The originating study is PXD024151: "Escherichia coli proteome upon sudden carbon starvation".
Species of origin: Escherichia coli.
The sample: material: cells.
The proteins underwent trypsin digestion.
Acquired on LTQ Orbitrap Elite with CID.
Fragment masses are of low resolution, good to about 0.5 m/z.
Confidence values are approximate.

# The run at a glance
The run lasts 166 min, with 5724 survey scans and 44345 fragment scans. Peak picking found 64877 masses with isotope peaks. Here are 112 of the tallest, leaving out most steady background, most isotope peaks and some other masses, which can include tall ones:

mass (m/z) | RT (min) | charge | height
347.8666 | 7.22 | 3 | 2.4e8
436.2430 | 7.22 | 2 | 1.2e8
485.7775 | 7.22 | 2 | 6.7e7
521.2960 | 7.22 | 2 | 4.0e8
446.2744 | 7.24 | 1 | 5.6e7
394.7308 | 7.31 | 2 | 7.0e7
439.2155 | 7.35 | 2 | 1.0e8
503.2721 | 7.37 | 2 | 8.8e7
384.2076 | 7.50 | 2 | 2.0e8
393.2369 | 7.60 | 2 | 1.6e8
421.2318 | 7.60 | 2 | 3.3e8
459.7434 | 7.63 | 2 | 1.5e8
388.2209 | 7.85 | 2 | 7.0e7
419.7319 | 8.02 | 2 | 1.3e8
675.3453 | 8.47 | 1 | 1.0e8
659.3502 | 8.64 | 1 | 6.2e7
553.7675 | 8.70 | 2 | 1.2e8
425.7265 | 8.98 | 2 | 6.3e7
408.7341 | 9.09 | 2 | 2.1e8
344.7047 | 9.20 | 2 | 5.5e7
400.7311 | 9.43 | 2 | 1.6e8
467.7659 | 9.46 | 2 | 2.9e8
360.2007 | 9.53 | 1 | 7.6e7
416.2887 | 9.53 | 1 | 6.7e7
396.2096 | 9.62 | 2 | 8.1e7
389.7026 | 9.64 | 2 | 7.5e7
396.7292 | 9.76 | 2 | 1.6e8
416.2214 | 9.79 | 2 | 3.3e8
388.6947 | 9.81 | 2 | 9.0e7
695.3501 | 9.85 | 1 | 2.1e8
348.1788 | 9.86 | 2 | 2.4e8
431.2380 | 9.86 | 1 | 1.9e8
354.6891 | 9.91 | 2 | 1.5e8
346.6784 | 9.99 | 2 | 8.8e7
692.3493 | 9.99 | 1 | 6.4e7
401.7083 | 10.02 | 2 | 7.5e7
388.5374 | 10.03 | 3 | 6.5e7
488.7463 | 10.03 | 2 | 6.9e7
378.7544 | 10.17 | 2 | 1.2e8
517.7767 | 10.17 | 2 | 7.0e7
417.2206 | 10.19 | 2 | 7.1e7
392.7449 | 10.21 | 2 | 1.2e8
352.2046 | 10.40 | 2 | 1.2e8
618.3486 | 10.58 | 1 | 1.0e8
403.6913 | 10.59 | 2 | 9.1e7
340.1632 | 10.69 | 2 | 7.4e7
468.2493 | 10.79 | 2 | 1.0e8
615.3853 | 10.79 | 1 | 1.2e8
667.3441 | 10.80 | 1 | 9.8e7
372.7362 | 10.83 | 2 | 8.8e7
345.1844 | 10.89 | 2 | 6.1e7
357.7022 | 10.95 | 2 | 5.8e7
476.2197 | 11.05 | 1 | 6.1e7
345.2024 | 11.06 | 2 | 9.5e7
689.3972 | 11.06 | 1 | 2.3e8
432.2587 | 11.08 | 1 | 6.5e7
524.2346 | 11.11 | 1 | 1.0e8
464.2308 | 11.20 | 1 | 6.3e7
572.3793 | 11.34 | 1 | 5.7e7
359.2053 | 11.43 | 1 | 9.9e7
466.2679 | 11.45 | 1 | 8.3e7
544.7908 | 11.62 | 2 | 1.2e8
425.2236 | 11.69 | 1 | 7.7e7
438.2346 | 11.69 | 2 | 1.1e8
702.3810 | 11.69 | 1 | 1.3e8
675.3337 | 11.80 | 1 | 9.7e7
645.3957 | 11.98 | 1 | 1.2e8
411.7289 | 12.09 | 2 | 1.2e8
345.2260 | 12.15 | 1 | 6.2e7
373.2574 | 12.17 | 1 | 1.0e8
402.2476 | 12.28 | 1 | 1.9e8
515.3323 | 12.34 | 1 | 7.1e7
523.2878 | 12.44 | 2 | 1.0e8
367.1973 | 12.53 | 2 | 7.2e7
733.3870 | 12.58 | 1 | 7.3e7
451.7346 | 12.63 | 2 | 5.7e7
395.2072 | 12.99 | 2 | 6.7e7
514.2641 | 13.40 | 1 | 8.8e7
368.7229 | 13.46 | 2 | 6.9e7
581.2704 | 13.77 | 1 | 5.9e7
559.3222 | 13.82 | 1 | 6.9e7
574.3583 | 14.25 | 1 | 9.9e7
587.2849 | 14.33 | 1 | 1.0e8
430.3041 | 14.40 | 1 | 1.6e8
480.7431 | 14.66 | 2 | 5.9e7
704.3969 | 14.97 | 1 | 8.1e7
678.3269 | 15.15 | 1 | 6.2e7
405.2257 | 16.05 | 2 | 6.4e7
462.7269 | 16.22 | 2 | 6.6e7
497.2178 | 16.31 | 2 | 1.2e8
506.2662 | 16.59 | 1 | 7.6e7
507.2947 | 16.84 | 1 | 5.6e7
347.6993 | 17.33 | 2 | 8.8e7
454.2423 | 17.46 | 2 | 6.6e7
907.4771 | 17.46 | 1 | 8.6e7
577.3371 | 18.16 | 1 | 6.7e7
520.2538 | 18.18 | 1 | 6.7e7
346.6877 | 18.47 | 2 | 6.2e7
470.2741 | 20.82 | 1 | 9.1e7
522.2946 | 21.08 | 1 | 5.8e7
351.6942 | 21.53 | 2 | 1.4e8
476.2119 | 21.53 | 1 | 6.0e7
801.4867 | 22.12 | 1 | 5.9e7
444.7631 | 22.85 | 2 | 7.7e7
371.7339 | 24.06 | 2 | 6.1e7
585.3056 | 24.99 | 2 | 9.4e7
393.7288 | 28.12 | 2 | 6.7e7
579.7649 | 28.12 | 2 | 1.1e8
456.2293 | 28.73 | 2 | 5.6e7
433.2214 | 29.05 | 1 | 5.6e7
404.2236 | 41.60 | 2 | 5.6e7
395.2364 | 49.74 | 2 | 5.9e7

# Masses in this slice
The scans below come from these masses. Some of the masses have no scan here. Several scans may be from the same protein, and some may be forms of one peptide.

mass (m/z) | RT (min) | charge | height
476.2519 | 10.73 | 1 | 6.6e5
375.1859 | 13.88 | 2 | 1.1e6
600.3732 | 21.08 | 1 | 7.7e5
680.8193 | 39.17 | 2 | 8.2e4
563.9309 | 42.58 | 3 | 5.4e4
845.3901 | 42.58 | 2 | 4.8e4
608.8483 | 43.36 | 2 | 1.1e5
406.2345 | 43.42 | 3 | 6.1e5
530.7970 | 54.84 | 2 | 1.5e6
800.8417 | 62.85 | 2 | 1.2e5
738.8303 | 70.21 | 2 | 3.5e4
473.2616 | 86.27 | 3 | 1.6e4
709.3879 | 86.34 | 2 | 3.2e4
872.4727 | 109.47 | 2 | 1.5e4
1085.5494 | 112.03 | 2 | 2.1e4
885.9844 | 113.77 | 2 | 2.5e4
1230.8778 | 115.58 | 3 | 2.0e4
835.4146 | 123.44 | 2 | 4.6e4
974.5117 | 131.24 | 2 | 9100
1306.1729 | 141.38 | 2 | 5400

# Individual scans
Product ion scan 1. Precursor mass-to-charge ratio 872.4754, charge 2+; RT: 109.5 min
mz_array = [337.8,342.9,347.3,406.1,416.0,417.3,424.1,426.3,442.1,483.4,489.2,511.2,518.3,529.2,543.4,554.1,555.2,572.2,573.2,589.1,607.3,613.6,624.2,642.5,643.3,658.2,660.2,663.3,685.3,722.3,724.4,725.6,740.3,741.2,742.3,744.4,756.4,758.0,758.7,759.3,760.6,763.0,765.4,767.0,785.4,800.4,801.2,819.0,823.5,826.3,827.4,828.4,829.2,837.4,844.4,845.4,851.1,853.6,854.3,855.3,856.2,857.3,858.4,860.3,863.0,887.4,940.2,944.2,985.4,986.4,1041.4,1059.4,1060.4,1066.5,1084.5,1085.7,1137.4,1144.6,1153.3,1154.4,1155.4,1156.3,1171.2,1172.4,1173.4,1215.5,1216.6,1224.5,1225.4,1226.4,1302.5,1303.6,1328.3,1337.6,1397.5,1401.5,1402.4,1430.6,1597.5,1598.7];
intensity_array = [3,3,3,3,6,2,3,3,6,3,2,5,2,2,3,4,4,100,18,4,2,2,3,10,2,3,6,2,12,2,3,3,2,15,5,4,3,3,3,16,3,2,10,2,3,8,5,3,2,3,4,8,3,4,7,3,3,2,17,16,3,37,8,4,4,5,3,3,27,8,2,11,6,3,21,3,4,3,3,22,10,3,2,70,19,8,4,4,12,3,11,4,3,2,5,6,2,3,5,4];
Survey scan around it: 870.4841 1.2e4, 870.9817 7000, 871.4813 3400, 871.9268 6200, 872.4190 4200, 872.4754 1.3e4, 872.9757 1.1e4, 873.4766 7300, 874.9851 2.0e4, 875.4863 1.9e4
What it could be:
1. TIQVSMVQGDIPQSLK: 0.99
Identified fragments: 347.3: y(3), 424.1: b(4)-H2O, 442.1: b(4), 511.2: b(5)-H2O, 529.2: b(5), 572.2: y(5), 573.2: y(5) 13C, 660.2: b(6), 685.3: y(6), 741.2: b(7)-H2O, 759.3: b(7), 765.4: y(14)(2+), 800.4: y(7), 801.2: y(7) 13C, 857.3: y(8), 858.4: y(8) 13C, 887.4: b(8), 985.4: y(9), 986.4: y(9) 13C, 1041.4: b(10)-H2O, 1059.4: b(10), 1060.4: b(10) 13C, 1066.5: y(10)-H2O, 1084.5: y(10), 1085.7: y(10) 13C, 1154.4: b(11)-H2O, 1155.4: b(11)-H2O 13C, 1172.4: b(11), 1173.4: b(11) 13C, 1215.5: y(11), 1216.6: y(11) 13C, 1302.5: y(12), 1303.6: y(12) 13C

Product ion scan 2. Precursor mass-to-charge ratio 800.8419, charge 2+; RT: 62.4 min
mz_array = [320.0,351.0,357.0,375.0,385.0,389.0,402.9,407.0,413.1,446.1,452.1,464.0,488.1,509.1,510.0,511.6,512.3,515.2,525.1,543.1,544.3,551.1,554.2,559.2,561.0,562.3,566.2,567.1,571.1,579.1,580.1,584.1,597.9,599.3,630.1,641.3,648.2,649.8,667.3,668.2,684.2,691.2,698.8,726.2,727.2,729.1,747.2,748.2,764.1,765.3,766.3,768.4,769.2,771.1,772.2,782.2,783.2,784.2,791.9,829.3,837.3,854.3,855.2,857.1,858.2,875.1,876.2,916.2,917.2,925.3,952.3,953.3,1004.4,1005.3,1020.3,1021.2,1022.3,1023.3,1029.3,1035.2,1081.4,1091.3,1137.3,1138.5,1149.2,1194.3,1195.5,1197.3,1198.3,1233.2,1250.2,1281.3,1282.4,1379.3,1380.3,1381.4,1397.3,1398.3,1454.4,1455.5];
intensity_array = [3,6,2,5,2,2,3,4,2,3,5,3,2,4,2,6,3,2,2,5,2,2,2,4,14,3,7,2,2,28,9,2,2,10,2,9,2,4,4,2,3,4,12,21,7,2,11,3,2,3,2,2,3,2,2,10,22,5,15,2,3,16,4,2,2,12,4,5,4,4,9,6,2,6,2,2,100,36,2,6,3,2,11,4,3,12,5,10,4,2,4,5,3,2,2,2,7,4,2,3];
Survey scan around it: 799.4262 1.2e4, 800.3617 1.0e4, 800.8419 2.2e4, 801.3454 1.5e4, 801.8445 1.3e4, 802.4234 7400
What it could be:
1. GFDSGDPAQC[Carbamidomethyl]NTFGK: 0.99
Identified fragments: 320.0: b(3), 351.0: y(3), 389.0: b(4)-H2O, 407.0: b(4), 446.1: b(5)-H2O, 452.1: y(4), 464.0: b(5), 511.6: y(9)(2+), 551.1: a(6), 561.0: b(6)-H2O, 566.2: y(5), 567.1: y(5) 13C, 579.1: b(6), 580.1: b(6) 13C, 641.3: y(12)(2+), 698.8: y(13)(2+), 726.2: y(6), 727.2: y(6) 13C, 729.1: b(8)-H2O, 747.2: b(8), 748.2: b(8) 13C, 772.2: y(14)(2+), 791.9: precursor-H2O(2+), 837.3: y(7)-NH3, 854.3: y(7), 855.2: y(7) 13C, 857.1: b(9)-H2O, 875.1: b(9), 876.2: b(9) 13C, 925.3: y(8), 1004.4: y(9)-H2O, 1005.3: y(9)-NH3, 1022.3: y(9), 1023.3: y(9) 13C, 1035.2: b(10), 1137.3: y(10), 1138.5: y(10) 13C, 1149.2: b(11), 1194.3: y(11), 1281.3: y(12), 1282.4: y(12) 13C, 1454.4: b(14)

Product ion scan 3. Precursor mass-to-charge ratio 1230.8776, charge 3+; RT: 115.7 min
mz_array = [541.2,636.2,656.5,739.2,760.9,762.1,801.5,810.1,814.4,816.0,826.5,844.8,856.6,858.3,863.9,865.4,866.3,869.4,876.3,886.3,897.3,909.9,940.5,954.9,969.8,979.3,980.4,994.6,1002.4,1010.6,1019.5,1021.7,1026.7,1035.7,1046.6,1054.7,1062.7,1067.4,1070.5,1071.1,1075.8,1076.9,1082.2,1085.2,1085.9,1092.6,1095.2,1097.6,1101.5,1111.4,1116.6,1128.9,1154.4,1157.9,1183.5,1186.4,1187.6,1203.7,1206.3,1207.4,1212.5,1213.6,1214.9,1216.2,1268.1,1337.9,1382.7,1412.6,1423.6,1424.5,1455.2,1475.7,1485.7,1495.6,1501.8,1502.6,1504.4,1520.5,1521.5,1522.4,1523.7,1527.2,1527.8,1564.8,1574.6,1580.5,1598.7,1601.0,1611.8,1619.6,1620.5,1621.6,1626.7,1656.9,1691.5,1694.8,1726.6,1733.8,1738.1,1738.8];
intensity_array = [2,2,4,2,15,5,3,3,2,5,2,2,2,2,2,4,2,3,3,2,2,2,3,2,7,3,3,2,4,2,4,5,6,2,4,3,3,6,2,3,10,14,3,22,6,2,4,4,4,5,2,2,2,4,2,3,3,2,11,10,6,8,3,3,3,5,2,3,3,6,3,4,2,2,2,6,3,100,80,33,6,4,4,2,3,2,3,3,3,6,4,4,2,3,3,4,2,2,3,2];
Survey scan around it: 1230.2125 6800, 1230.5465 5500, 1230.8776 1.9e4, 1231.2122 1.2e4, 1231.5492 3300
What it could be:
1. TLYYQNTRDGAEDAQDDLVPSIQDDGCESGACKI: 0.90
Identified fragments: 541.2: b(4), 1075.8: b(19)-H2O(2+), 1076.9: b(19)-NH3(2+), 1085.2: b(19)(2+), 1212.5: b(10), 1527.8: b(13), 1598.7: b(14), 1621.6: y(16), 1726.6: b(15)

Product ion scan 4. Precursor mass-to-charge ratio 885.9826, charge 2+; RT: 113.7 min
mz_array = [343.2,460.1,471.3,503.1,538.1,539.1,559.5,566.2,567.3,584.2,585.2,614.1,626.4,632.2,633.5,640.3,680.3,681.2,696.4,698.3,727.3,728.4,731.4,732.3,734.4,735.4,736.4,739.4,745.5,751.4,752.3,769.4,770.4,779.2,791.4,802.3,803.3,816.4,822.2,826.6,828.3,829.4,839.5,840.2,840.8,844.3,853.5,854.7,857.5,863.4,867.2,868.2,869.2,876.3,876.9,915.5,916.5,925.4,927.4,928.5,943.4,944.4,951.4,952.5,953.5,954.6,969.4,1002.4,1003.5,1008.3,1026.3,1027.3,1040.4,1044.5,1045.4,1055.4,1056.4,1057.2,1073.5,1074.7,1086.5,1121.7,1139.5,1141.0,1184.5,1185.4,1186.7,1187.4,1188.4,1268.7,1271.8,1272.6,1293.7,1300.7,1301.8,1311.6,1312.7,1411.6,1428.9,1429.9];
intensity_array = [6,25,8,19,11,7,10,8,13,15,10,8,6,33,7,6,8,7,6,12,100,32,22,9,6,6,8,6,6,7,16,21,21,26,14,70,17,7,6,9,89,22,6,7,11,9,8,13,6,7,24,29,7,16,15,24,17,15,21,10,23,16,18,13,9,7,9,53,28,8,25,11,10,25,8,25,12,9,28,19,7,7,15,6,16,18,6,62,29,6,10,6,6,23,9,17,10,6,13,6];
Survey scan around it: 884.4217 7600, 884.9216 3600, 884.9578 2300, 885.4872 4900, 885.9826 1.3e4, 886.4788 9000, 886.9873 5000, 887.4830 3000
What it could be:
1. TLQQLNASIAVEGLDAK: 0.90
Identified fragments: 343.2: b(3), 471.3: b(4), 503.1: y(5), 566.2: b(5)-H2O, 567.3: b(5)-NH3, 584.2: b(5), 632.2: y(6), 680.3: b(6)-H2O, 698.3: b(6), 731.4: y(7), 732.3: y(7) 13C, 751.4: b(7)-H2O, 752.3: b(7)-NH3, 769.4: b(7), 802.3: y(8), 803.3: y(8) 13C, 839.5: b(8)-NH3, 876.9: precursor-H2O(2+), 915.5: y(9), 916.5: y(9) 13C, 951.4: b(9)-H2O, 952.5: b(9)-H2O 13C, 969.4: b(9), 1002.4: y(10), 1003.5: y(10) 13C, 1040.4: b(10), 1073.5: y(11), 1121.7: b(11)-H2O, 1139.5: b(11), 1187.4: y(12), 1188.4: y(12) 13C, 1268.7: b(12), 1300.7: y(13), 1301.8: y(13) 13C, 1411.6: y(14)-NH3

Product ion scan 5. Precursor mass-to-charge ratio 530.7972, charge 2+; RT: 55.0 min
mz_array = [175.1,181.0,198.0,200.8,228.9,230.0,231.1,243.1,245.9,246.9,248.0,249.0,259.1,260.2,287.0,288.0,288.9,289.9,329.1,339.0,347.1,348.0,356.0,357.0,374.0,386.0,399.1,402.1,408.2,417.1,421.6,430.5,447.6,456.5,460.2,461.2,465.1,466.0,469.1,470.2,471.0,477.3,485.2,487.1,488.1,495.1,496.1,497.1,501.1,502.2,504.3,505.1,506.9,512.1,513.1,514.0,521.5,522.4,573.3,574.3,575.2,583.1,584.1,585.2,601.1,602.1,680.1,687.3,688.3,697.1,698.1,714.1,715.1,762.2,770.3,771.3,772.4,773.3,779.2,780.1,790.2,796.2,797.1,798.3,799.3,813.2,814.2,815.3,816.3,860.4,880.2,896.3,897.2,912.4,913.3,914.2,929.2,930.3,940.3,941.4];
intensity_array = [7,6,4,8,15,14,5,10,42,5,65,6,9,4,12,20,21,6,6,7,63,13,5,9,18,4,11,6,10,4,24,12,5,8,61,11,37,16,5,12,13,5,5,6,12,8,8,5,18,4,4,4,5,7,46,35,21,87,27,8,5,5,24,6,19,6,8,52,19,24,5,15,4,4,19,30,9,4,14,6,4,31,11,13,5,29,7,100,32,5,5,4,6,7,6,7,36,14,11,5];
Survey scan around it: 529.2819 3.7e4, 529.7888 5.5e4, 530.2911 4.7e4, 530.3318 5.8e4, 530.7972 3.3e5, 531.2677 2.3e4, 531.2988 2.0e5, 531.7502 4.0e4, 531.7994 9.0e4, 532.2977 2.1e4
What it could be:
1. MNQNLLVTK: 0.99
Identified fragments: 228.9: b(2)-NH3, 245.9: b(2), 248.0: y(2), 329.1: y(3)-H2O, 347.1: y(3), 356.0: b(3)-H2O, 357.0: b(3)-NH3, 374.0: b(3), 408.2: y(7)(2+), 460.2: y(4), 461.2: y(4) 13C, 465.1: y(8)(2+), 471.0: b(4)-NH3, 488.1: b(4), 521.5: precursor-H2O(2+), 522.4: precursor-NH3(2+), 573.3: y(5), 574.3: y(5) 13C, 583.1: b(5)-H2O, 584.1: b(5)-NH3, 585.2: b(5)-NH3 13C, 601.1: b(5), 602.1: b(5) 13C, 687.3: y(6), 688.3: y(6) 13C, 697.1: b(6)-NH3, 698.1: b(6)-NH3 13C, 714.1: b(6), 715.1: b(6) 13C, 796.2: b(7)-NH3, 797.1: b(7)-NH3 13C, 798.3: y(7)-NH3, 799.3: y(7)-NH3 13C, 813.2: b(7), 814.2: b(7) 13C, 815.3: y(7), 816.3: y(7) 13C, 896.3: b(8)-H2O, 897.2: b(8)-NH3, 912.4: y(8)-NH3, 914.2: b(8), 929.2: y(8), 930.3: y(8) 13C

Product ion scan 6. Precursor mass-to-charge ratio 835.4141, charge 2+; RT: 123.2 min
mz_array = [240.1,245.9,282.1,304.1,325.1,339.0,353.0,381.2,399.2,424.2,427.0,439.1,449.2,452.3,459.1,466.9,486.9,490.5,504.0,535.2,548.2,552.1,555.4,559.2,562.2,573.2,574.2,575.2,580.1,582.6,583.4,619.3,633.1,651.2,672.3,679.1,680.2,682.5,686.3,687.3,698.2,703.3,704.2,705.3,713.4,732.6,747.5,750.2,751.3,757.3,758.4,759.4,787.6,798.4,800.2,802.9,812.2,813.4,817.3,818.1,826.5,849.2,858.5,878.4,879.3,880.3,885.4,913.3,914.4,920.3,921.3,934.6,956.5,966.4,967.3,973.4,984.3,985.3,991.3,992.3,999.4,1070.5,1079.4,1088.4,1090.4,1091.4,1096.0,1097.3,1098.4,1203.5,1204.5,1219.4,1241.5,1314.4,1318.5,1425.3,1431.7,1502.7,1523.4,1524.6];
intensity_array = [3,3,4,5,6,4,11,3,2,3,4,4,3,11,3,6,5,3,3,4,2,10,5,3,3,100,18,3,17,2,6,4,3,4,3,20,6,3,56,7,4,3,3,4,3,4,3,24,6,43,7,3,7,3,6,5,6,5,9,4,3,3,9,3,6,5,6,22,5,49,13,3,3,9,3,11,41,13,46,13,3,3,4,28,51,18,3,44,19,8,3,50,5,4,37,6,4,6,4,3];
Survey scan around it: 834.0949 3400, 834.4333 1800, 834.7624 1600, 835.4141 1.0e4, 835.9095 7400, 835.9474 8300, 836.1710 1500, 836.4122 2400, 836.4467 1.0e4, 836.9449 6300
What it could be:
1. MGDYIVAYALPDDVK: 0.99
Identified fragments: 304.1: b(3), 439.1: a(4), 459.1: y(4)-NH3, 552.1: a(5), 562.2: b(5)-H2O, 573.2: y(5), 574.2: y(5) 13C, 580.1: b(5), 651.2: a(6), 679.1: b(6), 680.2: b(6) 13C, 686.3: y(6), 687.3: y(6) 13C, 750.2: b(7), 751.3: b(7) 13C, 757.3: y(7), 758.4: y(7) 13C, 913.3: b(8), 914.4: b(8) 13C, 920.3: y(8), 921.3: y(8) 13C, 966.4: b(9)-H2O, 967.3: b(9)-H2O 13C, 973.4: y(9)-H2O, 984.3: b(9), 985.3: b(9) 13C, 991.3: y(9), 992.3: y(9) 13C, 1079.4: b(10)-H2O, 1090.4: y(10), 1091.4: y(10) 13C, 1097.3: b(10), 1098.4: b(10) 13C, 1203.5: y(11), 1204.5: y(11) 13C

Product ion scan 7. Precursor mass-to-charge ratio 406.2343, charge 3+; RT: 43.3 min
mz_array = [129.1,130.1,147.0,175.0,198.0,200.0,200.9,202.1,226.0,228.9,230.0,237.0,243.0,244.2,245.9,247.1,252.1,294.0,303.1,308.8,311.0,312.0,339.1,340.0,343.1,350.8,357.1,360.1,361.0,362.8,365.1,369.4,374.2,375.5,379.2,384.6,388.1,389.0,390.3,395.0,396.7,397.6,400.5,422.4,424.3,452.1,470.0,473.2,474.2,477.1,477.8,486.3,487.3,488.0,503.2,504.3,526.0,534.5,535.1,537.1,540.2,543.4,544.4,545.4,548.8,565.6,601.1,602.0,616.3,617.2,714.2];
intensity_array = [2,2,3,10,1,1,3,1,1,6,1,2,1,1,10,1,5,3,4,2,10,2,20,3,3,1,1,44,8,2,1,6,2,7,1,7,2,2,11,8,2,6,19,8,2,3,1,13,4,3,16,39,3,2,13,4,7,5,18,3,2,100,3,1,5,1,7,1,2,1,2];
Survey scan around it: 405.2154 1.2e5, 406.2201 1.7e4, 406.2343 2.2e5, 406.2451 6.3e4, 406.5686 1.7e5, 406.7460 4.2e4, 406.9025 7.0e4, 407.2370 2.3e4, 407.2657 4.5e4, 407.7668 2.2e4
Relative to scan 5, this peptide measures about 156.10 Da heavier. Recurring here: scan 5's b(2), b(3), b(4) and b(5). Moved by the same mass, divided by the ion's charge: scan 5's y(3) to 503.2 (y(4) here), y(4) to 616.3 (y(5) here), y(7)(2+) to 486.3 (y(8)(2+) here), y(8)(2+) to 543.4 (y(9)(2+) here).
What it could be:
1. MNQNLLVTKR: 0.99
Identified fragments: 175.0: y(1), 228.9: b(2)-NH3, 245.9: b(2), 303.1: y(2), 308.8: y(5)(2+), 374.2: b(3), 400.5: precursor-H2O(3+), 422.4: y(7)(2+), 477.8: y(8)-NH3(2+) or y(8)-H2O(2+), 486.3: y(8)(2+), 488.0: b(4), 503.2: y(4), 504.3: y(4) 13C, 543.4: y(9)(2+), 601.1: b(5), 602.0: b(5) 13C, 616.3: y(5), 617.2: y(5) 13C

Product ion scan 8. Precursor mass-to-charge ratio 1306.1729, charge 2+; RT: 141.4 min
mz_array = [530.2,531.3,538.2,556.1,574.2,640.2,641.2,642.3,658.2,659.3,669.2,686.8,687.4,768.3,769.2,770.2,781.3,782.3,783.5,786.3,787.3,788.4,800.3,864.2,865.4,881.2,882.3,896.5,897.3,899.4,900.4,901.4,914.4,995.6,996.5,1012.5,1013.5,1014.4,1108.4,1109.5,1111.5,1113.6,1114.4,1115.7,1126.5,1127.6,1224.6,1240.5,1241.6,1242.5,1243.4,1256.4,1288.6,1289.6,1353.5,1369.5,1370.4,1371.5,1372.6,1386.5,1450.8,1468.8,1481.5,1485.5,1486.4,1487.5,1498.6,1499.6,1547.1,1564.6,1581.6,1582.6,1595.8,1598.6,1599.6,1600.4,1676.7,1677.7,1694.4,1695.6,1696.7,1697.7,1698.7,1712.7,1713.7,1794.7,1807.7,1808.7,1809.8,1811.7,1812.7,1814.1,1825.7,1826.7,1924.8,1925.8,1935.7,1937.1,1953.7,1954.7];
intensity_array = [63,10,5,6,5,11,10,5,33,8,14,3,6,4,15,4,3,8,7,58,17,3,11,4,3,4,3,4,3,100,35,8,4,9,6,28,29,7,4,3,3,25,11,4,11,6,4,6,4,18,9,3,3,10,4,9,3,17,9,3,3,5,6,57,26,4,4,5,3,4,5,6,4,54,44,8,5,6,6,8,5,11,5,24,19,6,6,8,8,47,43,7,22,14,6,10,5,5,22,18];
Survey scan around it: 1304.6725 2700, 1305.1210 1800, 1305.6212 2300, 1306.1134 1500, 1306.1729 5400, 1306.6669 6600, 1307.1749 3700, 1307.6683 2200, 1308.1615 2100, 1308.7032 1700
What it could be:
1. TEDIDLINVINEETLLQQPEER: 0.90
Identified fragments: 530.2: y(4), 531.3: y(4) 13C, 556.1: b(5)-H2O, 574.2: b(5), 640.2: y(5)-H2O, 658.2: y(5), 669.2: b(6)-H2O, 768.3: y(6)-H2O, 769.2: y(6)-NH3, 770.2: y(6)-NH3 13C, 782.3: b(7)-H2O, 786.3: y(6), 787.3: y(6) 13C, 800.3: b(7), 881.2: y(7)-H2O, 896.5: b(8)-H2O, 899.4: y(7), 900.4: y(7) 13C, 914.4: b(8), 1012.5: y(8), 1013.5: b(9), 1014.4: b(9) 13C, 1108.4: b(10)-H2O, 1113.6: y(9), 1126.5: b(10), 1127.6: b(10) 13C, 1224.6: y(10)-H2O, 1240.5: b(11), 1241.6: b(11) 13C, 1242.5: y(10), 1243.4: y(10) 13C, 1353.5: y(11)-H2O, 1369.5: b(12), 1370.4: b(12) 13C, 1371.5: y(11), 1372.6: y(11) 13C, 1481.5: b(13)-NH3, 1485.5: y(12), 1486.4: y(12) 13C, 1498.6: b(13), 1582.6: b(14)-NH3, 1598.6: y(13), 1695.6: b(15)-NH3, 1696.7: b(15)-NH3 13C, 1697.7: y(14), 1698.7: y(14) 13C, 1712.7: b(15), 1713.7: b(15) 13C, 1794.7: y(15)-NH3, 1807.7: b(16)-H2O, 1808.7: b(16)-NH3, 1809.8: b(16)-NH3 13C, 1811.7: y(15), 1812.7: y(15) 13C, 1825.7: b(16), 1826.7: b(16) 13C, 1924.8: y(16), 1925.8: a(17), 1953.7: b(17), 1954.7: b(17) 13C

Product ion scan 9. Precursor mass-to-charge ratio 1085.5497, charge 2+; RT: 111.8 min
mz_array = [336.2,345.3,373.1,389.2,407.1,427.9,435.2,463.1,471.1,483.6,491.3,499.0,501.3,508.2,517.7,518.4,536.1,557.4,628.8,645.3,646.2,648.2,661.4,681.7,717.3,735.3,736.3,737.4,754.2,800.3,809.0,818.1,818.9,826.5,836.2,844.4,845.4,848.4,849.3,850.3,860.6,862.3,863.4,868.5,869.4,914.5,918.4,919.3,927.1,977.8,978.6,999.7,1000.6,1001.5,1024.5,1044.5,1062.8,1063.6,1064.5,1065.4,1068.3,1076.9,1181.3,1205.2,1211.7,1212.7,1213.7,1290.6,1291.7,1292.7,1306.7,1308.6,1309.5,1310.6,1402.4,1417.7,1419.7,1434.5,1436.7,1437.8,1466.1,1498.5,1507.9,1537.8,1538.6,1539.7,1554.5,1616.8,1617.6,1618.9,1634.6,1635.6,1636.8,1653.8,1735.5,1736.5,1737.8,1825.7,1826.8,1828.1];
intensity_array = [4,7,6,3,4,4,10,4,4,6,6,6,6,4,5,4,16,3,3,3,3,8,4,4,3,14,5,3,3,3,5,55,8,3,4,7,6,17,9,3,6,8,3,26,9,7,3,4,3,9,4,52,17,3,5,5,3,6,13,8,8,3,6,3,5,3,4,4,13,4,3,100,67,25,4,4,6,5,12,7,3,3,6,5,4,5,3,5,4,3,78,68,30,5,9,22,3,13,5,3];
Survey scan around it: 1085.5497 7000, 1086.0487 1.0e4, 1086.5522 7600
What it could be:
1. GDYVTPTQPFSELSFRPTK: 0.99
Identified fragments: 407.1: a(4), 435.2: b(4), 501.3: y(4), 508.2: a(5), 536.1: b(5), 648.2: y(5), 735.3: y(6), 736.3: y(6) 13C, 818.1: y(14)(2+), 848.4: y(7), 849.3: y(7) 13C, 862.3: b(8), 863.4: b(8) 13C, 868.5: y(15)(2+), 999.7: y(17)(2+), 1064.5: y(9), 1065.4: y(9) 13C, 1211.7: y(10), 1212.7: y(10) 13C, 1290.6: y(11)-H2O, 1291.7: y(11)-NH3, 1292.7: y(11)-NH3 13C, 1308.6: y(11), 1309.5: y(11) 13C, 1417.7: b(13)-H2O, 1419.7: y(12)-NH3, 1436.7: y(12), 1437.8: y(12) 13C, 1537.8: y(13), 1538.6: y(13) 13C, 1616.8: y(14)-H2O, 1634.6: y(14), 1635.6: y(14) 13C, 1825.7: b(16), 1826.8: b(16) 13C

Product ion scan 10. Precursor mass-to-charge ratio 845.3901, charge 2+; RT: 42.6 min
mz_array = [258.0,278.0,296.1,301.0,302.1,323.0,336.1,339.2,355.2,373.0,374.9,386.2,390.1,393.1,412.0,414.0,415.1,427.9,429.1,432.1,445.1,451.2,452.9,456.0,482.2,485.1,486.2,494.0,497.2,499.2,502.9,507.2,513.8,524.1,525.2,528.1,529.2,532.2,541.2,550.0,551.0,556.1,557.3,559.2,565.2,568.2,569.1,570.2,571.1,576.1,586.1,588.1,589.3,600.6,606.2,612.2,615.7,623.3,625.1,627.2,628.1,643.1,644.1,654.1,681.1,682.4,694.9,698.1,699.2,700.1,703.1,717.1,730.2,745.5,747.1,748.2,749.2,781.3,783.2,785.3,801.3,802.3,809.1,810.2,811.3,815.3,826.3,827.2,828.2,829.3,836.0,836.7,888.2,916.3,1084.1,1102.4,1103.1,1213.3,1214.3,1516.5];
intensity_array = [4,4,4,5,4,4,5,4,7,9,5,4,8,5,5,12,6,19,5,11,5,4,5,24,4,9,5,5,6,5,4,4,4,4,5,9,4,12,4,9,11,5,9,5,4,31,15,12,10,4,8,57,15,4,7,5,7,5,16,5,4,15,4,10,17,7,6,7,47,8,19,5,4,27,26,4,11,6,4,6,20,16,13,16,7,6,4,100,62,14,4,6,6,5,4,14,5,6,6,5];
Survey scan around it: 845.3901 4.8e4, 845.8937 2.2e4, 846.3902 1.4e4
What it could be:
1. AETASPEVMADC[Carbamidomethyl]PRR: 0.99
Identified fragments: 373.0: b(4), 427.9: y(3), 432.1: a(5), 557.3: b(6), 588.1: y(4), 589.3: y(4) 13C, 703.1: y(5), 745.5: y(13)(2+), 785.3: b(8), 810.2: y(14)(2+), 916.3: b(9), 1102.4: b(11)

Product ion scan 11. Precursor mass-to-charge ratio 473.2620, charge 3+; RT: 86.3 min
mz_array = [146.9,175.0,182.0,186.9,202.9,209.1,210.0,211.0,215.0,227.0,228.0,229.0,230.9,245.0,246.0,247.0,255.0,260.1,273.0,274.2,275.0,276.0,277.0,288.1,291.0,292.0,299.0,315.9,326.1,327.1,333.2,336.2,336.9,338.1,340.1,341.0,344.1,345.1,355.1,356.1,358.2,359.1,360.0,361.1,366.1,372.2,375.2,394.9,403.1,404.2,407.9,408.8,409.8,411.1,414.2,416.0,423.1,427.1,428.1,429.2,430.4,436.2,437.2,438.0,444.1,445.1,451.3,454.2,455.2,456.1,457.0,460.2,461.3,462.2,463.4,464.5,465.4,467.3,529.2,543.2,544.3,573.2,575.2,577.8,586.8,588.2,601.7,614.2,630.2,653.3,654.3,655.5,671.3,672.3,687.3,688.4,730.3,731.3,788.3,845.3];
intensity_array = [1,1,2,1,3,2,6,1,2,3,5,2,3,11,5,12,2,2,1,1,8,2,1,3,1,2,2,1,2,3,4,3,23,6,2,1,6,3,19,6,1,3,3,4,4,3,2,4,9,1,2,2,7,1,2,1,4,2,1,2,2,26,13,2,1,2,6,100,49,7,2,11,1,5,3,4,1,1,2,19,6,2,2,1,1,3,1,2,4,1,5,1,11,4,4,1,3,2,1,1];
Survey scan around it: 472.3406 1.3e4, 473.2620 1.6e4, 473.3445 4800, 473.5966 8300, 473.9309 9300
What it could be:
1. DKGSSLVTGIVDAR: 0.90
Identified fragments: 361.1: y(3), 394.9: b(8)(2+), 460.2: y(4), 461.3: y(4) 13C, 630.2: y(6), 687.3: b(7), 688.4: b(7) 13C

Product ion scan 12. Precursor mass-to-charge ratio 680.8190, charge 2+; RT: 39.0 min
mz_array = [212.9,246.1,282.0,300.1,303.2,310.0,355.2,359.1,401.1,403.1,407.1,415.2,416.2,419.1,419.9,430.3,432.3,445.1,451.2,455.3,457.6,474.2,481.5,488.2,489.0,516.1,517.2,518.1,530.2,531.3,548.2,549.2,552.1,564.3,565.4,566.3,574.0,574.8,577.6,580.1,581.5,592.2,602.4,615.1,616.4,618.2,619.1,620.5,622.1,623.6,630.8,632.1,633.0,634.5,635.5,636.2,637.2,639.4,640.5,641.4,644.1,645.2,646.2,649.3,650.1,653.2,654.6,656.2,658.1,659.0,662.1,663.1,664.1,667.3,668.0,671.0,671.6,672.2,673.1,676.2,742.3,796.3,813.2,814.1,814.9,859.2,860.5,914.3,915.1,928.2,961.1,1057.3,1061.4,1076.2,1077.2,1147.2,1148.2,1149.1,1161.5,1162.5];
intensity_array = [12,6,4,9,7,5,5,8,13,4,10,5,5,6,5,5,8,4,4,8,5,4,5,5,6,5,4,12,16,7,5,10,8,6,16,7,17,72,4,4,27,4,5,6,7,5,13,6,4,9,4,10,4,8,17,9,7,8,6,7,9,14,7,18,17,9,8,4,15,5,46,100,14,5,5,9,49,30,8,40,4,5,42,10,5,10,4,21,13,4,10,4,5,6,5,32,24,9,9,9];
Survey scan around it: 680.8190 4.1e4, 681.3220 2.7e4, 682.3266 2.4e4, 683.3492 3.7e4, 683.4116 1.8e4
What it could be:
1. PDSFTHGTSQQR: 0.99
Identified fragments: 212.9: b(2), 282.0: b(3)-H2O, 300.1: b(3), 303.2: y(2), 407.1: y(7)(2+), 419.1: a(4), 457.6: y(8)(2+), 518.1: y(4), 548.2: b(5), 574.8: y(10)(2+), 619.1: y(5), 632.1: y(11)(2+), 671.6: precursor-H2O(2+), 676.2: y(6), 742.3: b(7), 796.3: y(7)-NH3, 813.2: y(7), 814.1: y(7) 13C, 914.3: y(8), 915.1: y(8) 13C, 1061.4: y(9)

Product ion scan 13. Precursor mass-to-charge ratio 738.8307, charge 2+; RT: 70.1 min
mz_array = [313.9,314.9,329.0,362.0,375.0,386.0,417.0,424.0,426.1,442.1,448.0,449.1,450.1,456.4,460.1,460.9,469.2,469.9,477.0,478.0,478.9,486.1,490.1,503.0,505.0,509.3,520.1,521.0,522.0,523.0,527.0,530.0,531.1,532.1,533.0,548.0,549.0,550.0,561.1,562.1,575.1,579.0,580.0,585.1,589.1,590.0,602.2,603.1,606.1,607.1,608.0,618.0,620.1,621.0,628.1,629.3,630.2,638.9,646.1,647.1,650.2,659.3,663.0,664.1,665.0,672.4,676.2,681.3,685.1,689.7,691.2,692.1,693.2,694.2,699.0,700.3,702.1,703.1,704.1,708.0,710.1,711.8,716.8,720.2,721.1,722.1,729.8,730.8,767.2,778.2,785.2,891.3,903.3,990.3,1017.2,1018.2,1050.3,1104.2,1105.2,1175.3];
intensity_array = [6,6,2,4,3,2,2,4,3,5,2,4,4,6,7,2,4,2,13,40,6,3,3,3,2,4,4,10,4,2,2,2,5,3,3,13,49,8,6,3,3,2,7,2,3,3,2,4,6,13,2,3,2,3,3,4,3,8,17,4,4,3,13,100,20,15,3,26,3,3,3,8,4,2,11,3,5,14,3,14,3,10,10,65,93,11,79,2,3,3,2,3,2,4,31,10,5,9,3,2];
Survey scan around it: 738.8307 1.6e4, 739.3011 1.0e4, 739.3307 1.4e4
Compared with scan 10, the neutral mass is about 213.12 Da lighter. Recurring here: that scan's b(8). Shifted by that mass, divided by the ion's charge: scan 10's y(4) to 375.0 (y(3) here), y(5) to 490.1 (y(4) here), y(13)(2+) to 638.9 (y(12)(2+) here).
What it could be:
1. AETASPEVMADCPR: 0.98
Identified fragments: 375.0: y(3), 442.1: b(5)-H2O, 460.1: b(5), 460.9: b(5) 13C, 490.1: y(4), 561.1: y(5), 638.9: y(12)(2+), 692.1: y(6), 693.2: y(6) 13C, 703.1: y(13)(2+), 729.8: precursor-H2O(2+), 767.2: b(8)-H2O, 785.2: b(8), 903.3: y(8)-NH3, 1017.2: y(9), 1018.2: y(9) 13C, 1104.2: y(10), 1105.2: y(10) 13C, 1175.3: y(11)

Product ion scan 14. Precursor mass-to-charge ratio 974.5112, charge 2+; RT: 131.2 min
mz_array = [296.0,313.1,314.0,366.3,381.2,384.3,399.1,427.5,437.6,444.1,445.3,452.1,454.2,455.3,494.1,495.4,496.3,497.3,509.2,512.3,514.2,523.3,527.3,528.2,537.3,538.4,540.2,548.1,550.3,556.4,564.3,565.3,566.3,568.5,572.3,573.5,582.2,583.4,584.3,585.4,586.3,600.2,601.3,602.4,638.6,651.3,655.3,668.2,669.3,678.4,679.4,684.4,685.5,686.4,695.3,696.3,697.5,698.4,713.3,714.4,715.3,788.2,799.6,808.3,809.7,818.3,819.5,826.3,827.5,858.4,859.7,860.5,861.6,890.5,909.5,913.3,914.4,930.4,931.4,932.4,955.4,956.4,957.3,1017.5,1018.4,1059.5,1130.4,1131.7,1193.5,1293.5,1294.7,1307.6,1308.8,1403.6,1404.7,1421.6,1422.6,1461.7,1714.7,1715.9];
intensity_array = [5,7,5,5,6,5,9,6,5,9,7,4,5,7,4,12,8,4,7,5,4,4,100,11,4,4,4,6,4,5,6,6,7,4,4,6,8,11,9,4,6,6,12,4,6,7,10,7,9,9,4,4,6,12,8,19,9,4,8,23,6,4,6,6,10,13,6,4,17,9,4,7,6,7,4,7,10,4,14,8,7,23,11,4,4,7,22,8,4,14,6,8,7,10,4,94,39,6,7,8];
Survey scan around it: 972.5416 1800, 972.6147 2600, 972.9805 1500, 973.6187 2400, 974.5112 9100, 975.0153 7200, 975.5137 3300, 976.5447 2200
What it could be:
1. DLPSEVFTQIYQPPVSK: 0.98
Identified fragments: 509.2: y(5)-H2O, 514.2: a(5), 527.3: y(5), 528.2: y(5) 13C, 655.3: y(6), 818.3: y(7), 914.4: y(8)-NH3, 931.4: y(8), 932.4: y(8) 13C, 1017.5: b(9), 1059.5: y(9), 1130.4: b(10), 1293.5: b(11), 1307.6: y(11), 1308.8: y(11) 13C, 1403.6: b(12)-H2O, 1421.6: b(12), 1422.6: b(12) 13C, 1714.7: b(15), 1715.9: b(15) 13C

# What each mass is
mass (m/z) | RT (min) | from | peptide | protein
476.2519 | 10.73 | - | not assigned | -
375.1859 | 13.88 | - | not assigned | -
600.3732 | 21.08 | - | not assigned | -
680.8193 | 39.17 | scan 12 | PDSFTHGTSQQR | ypfJ
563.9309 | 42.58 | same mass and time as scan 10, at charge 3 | AETASPEVMADC[Carbamidomethyl]PRR | gcd
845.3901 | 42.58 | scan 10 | AETASPEVMADC[Carbamidomethyl]PRR | gcd
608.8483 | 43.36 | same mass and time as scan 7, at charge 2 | MNQNLLVTKR | nrdA
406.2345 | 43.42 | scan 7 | MNQNLLVTKR | nrdA
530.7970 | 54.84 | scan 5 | MNQNLLVTK | nrdA
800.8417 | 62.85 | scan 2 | GFDSGDPAQC[Carbamidomethyl]NTFGK | ypfJ
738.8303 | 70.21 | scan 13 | AETASPEVMADCPR | gcd
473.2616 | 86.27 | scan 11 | DKGSSLVTGIVDAR | lnt
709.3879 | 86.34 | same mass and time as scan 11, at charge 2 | DKGSSLVTGIVDAR | lnt
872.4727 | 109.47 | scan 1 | TIQVSMVQGDIPQSLK | lnt
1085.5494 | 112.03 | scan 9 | GDYVTPTQPFSELSFRPTK | gcd
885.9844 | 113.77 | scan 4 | TLQQLNASIAVEGLDAK | yehZ
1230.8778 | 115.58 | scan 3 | TLYYQNTRDGAEDAQDDLVPSIQDDGCESGACKI | nrdA
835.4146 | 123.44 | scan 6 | MGDYIVAYALPDDVK | gcd
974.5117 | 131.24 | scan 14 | DLPSEVFTQIYQPPVSK | yejA
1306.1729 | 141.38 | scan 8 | TEDIDLINVINEETLLQQPEER | gloB

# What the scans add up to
- Scans 1 and 11: 2 peptides of Apolipoprotein N-acyltransferase (lnt, Q8XBK2). These scans cover residues 221-236 and 290-303 of its 512 residues.
- Scans 2 and 12: 2 peptides of Uncharacterized protein YpfJ (ypfJ, P64431). These scans cover residues 253-264 and 271-285 of its 287 residues.
- Scans 3, 5 and 7: 3 peptides of Ribonucleoside-diphosphate reductase 1 subunit alpha (nrdA, P00452). These scans cover residues 1-10 and 728-761 of its 761 residues.
- Scans 6, 9, 10 and 13: 4 peptides of Quinoprotein glucose dehydrogenase (gcd, P15877). These scans cover residues 275-289, 523-541 and 782-796 of its 796 residues.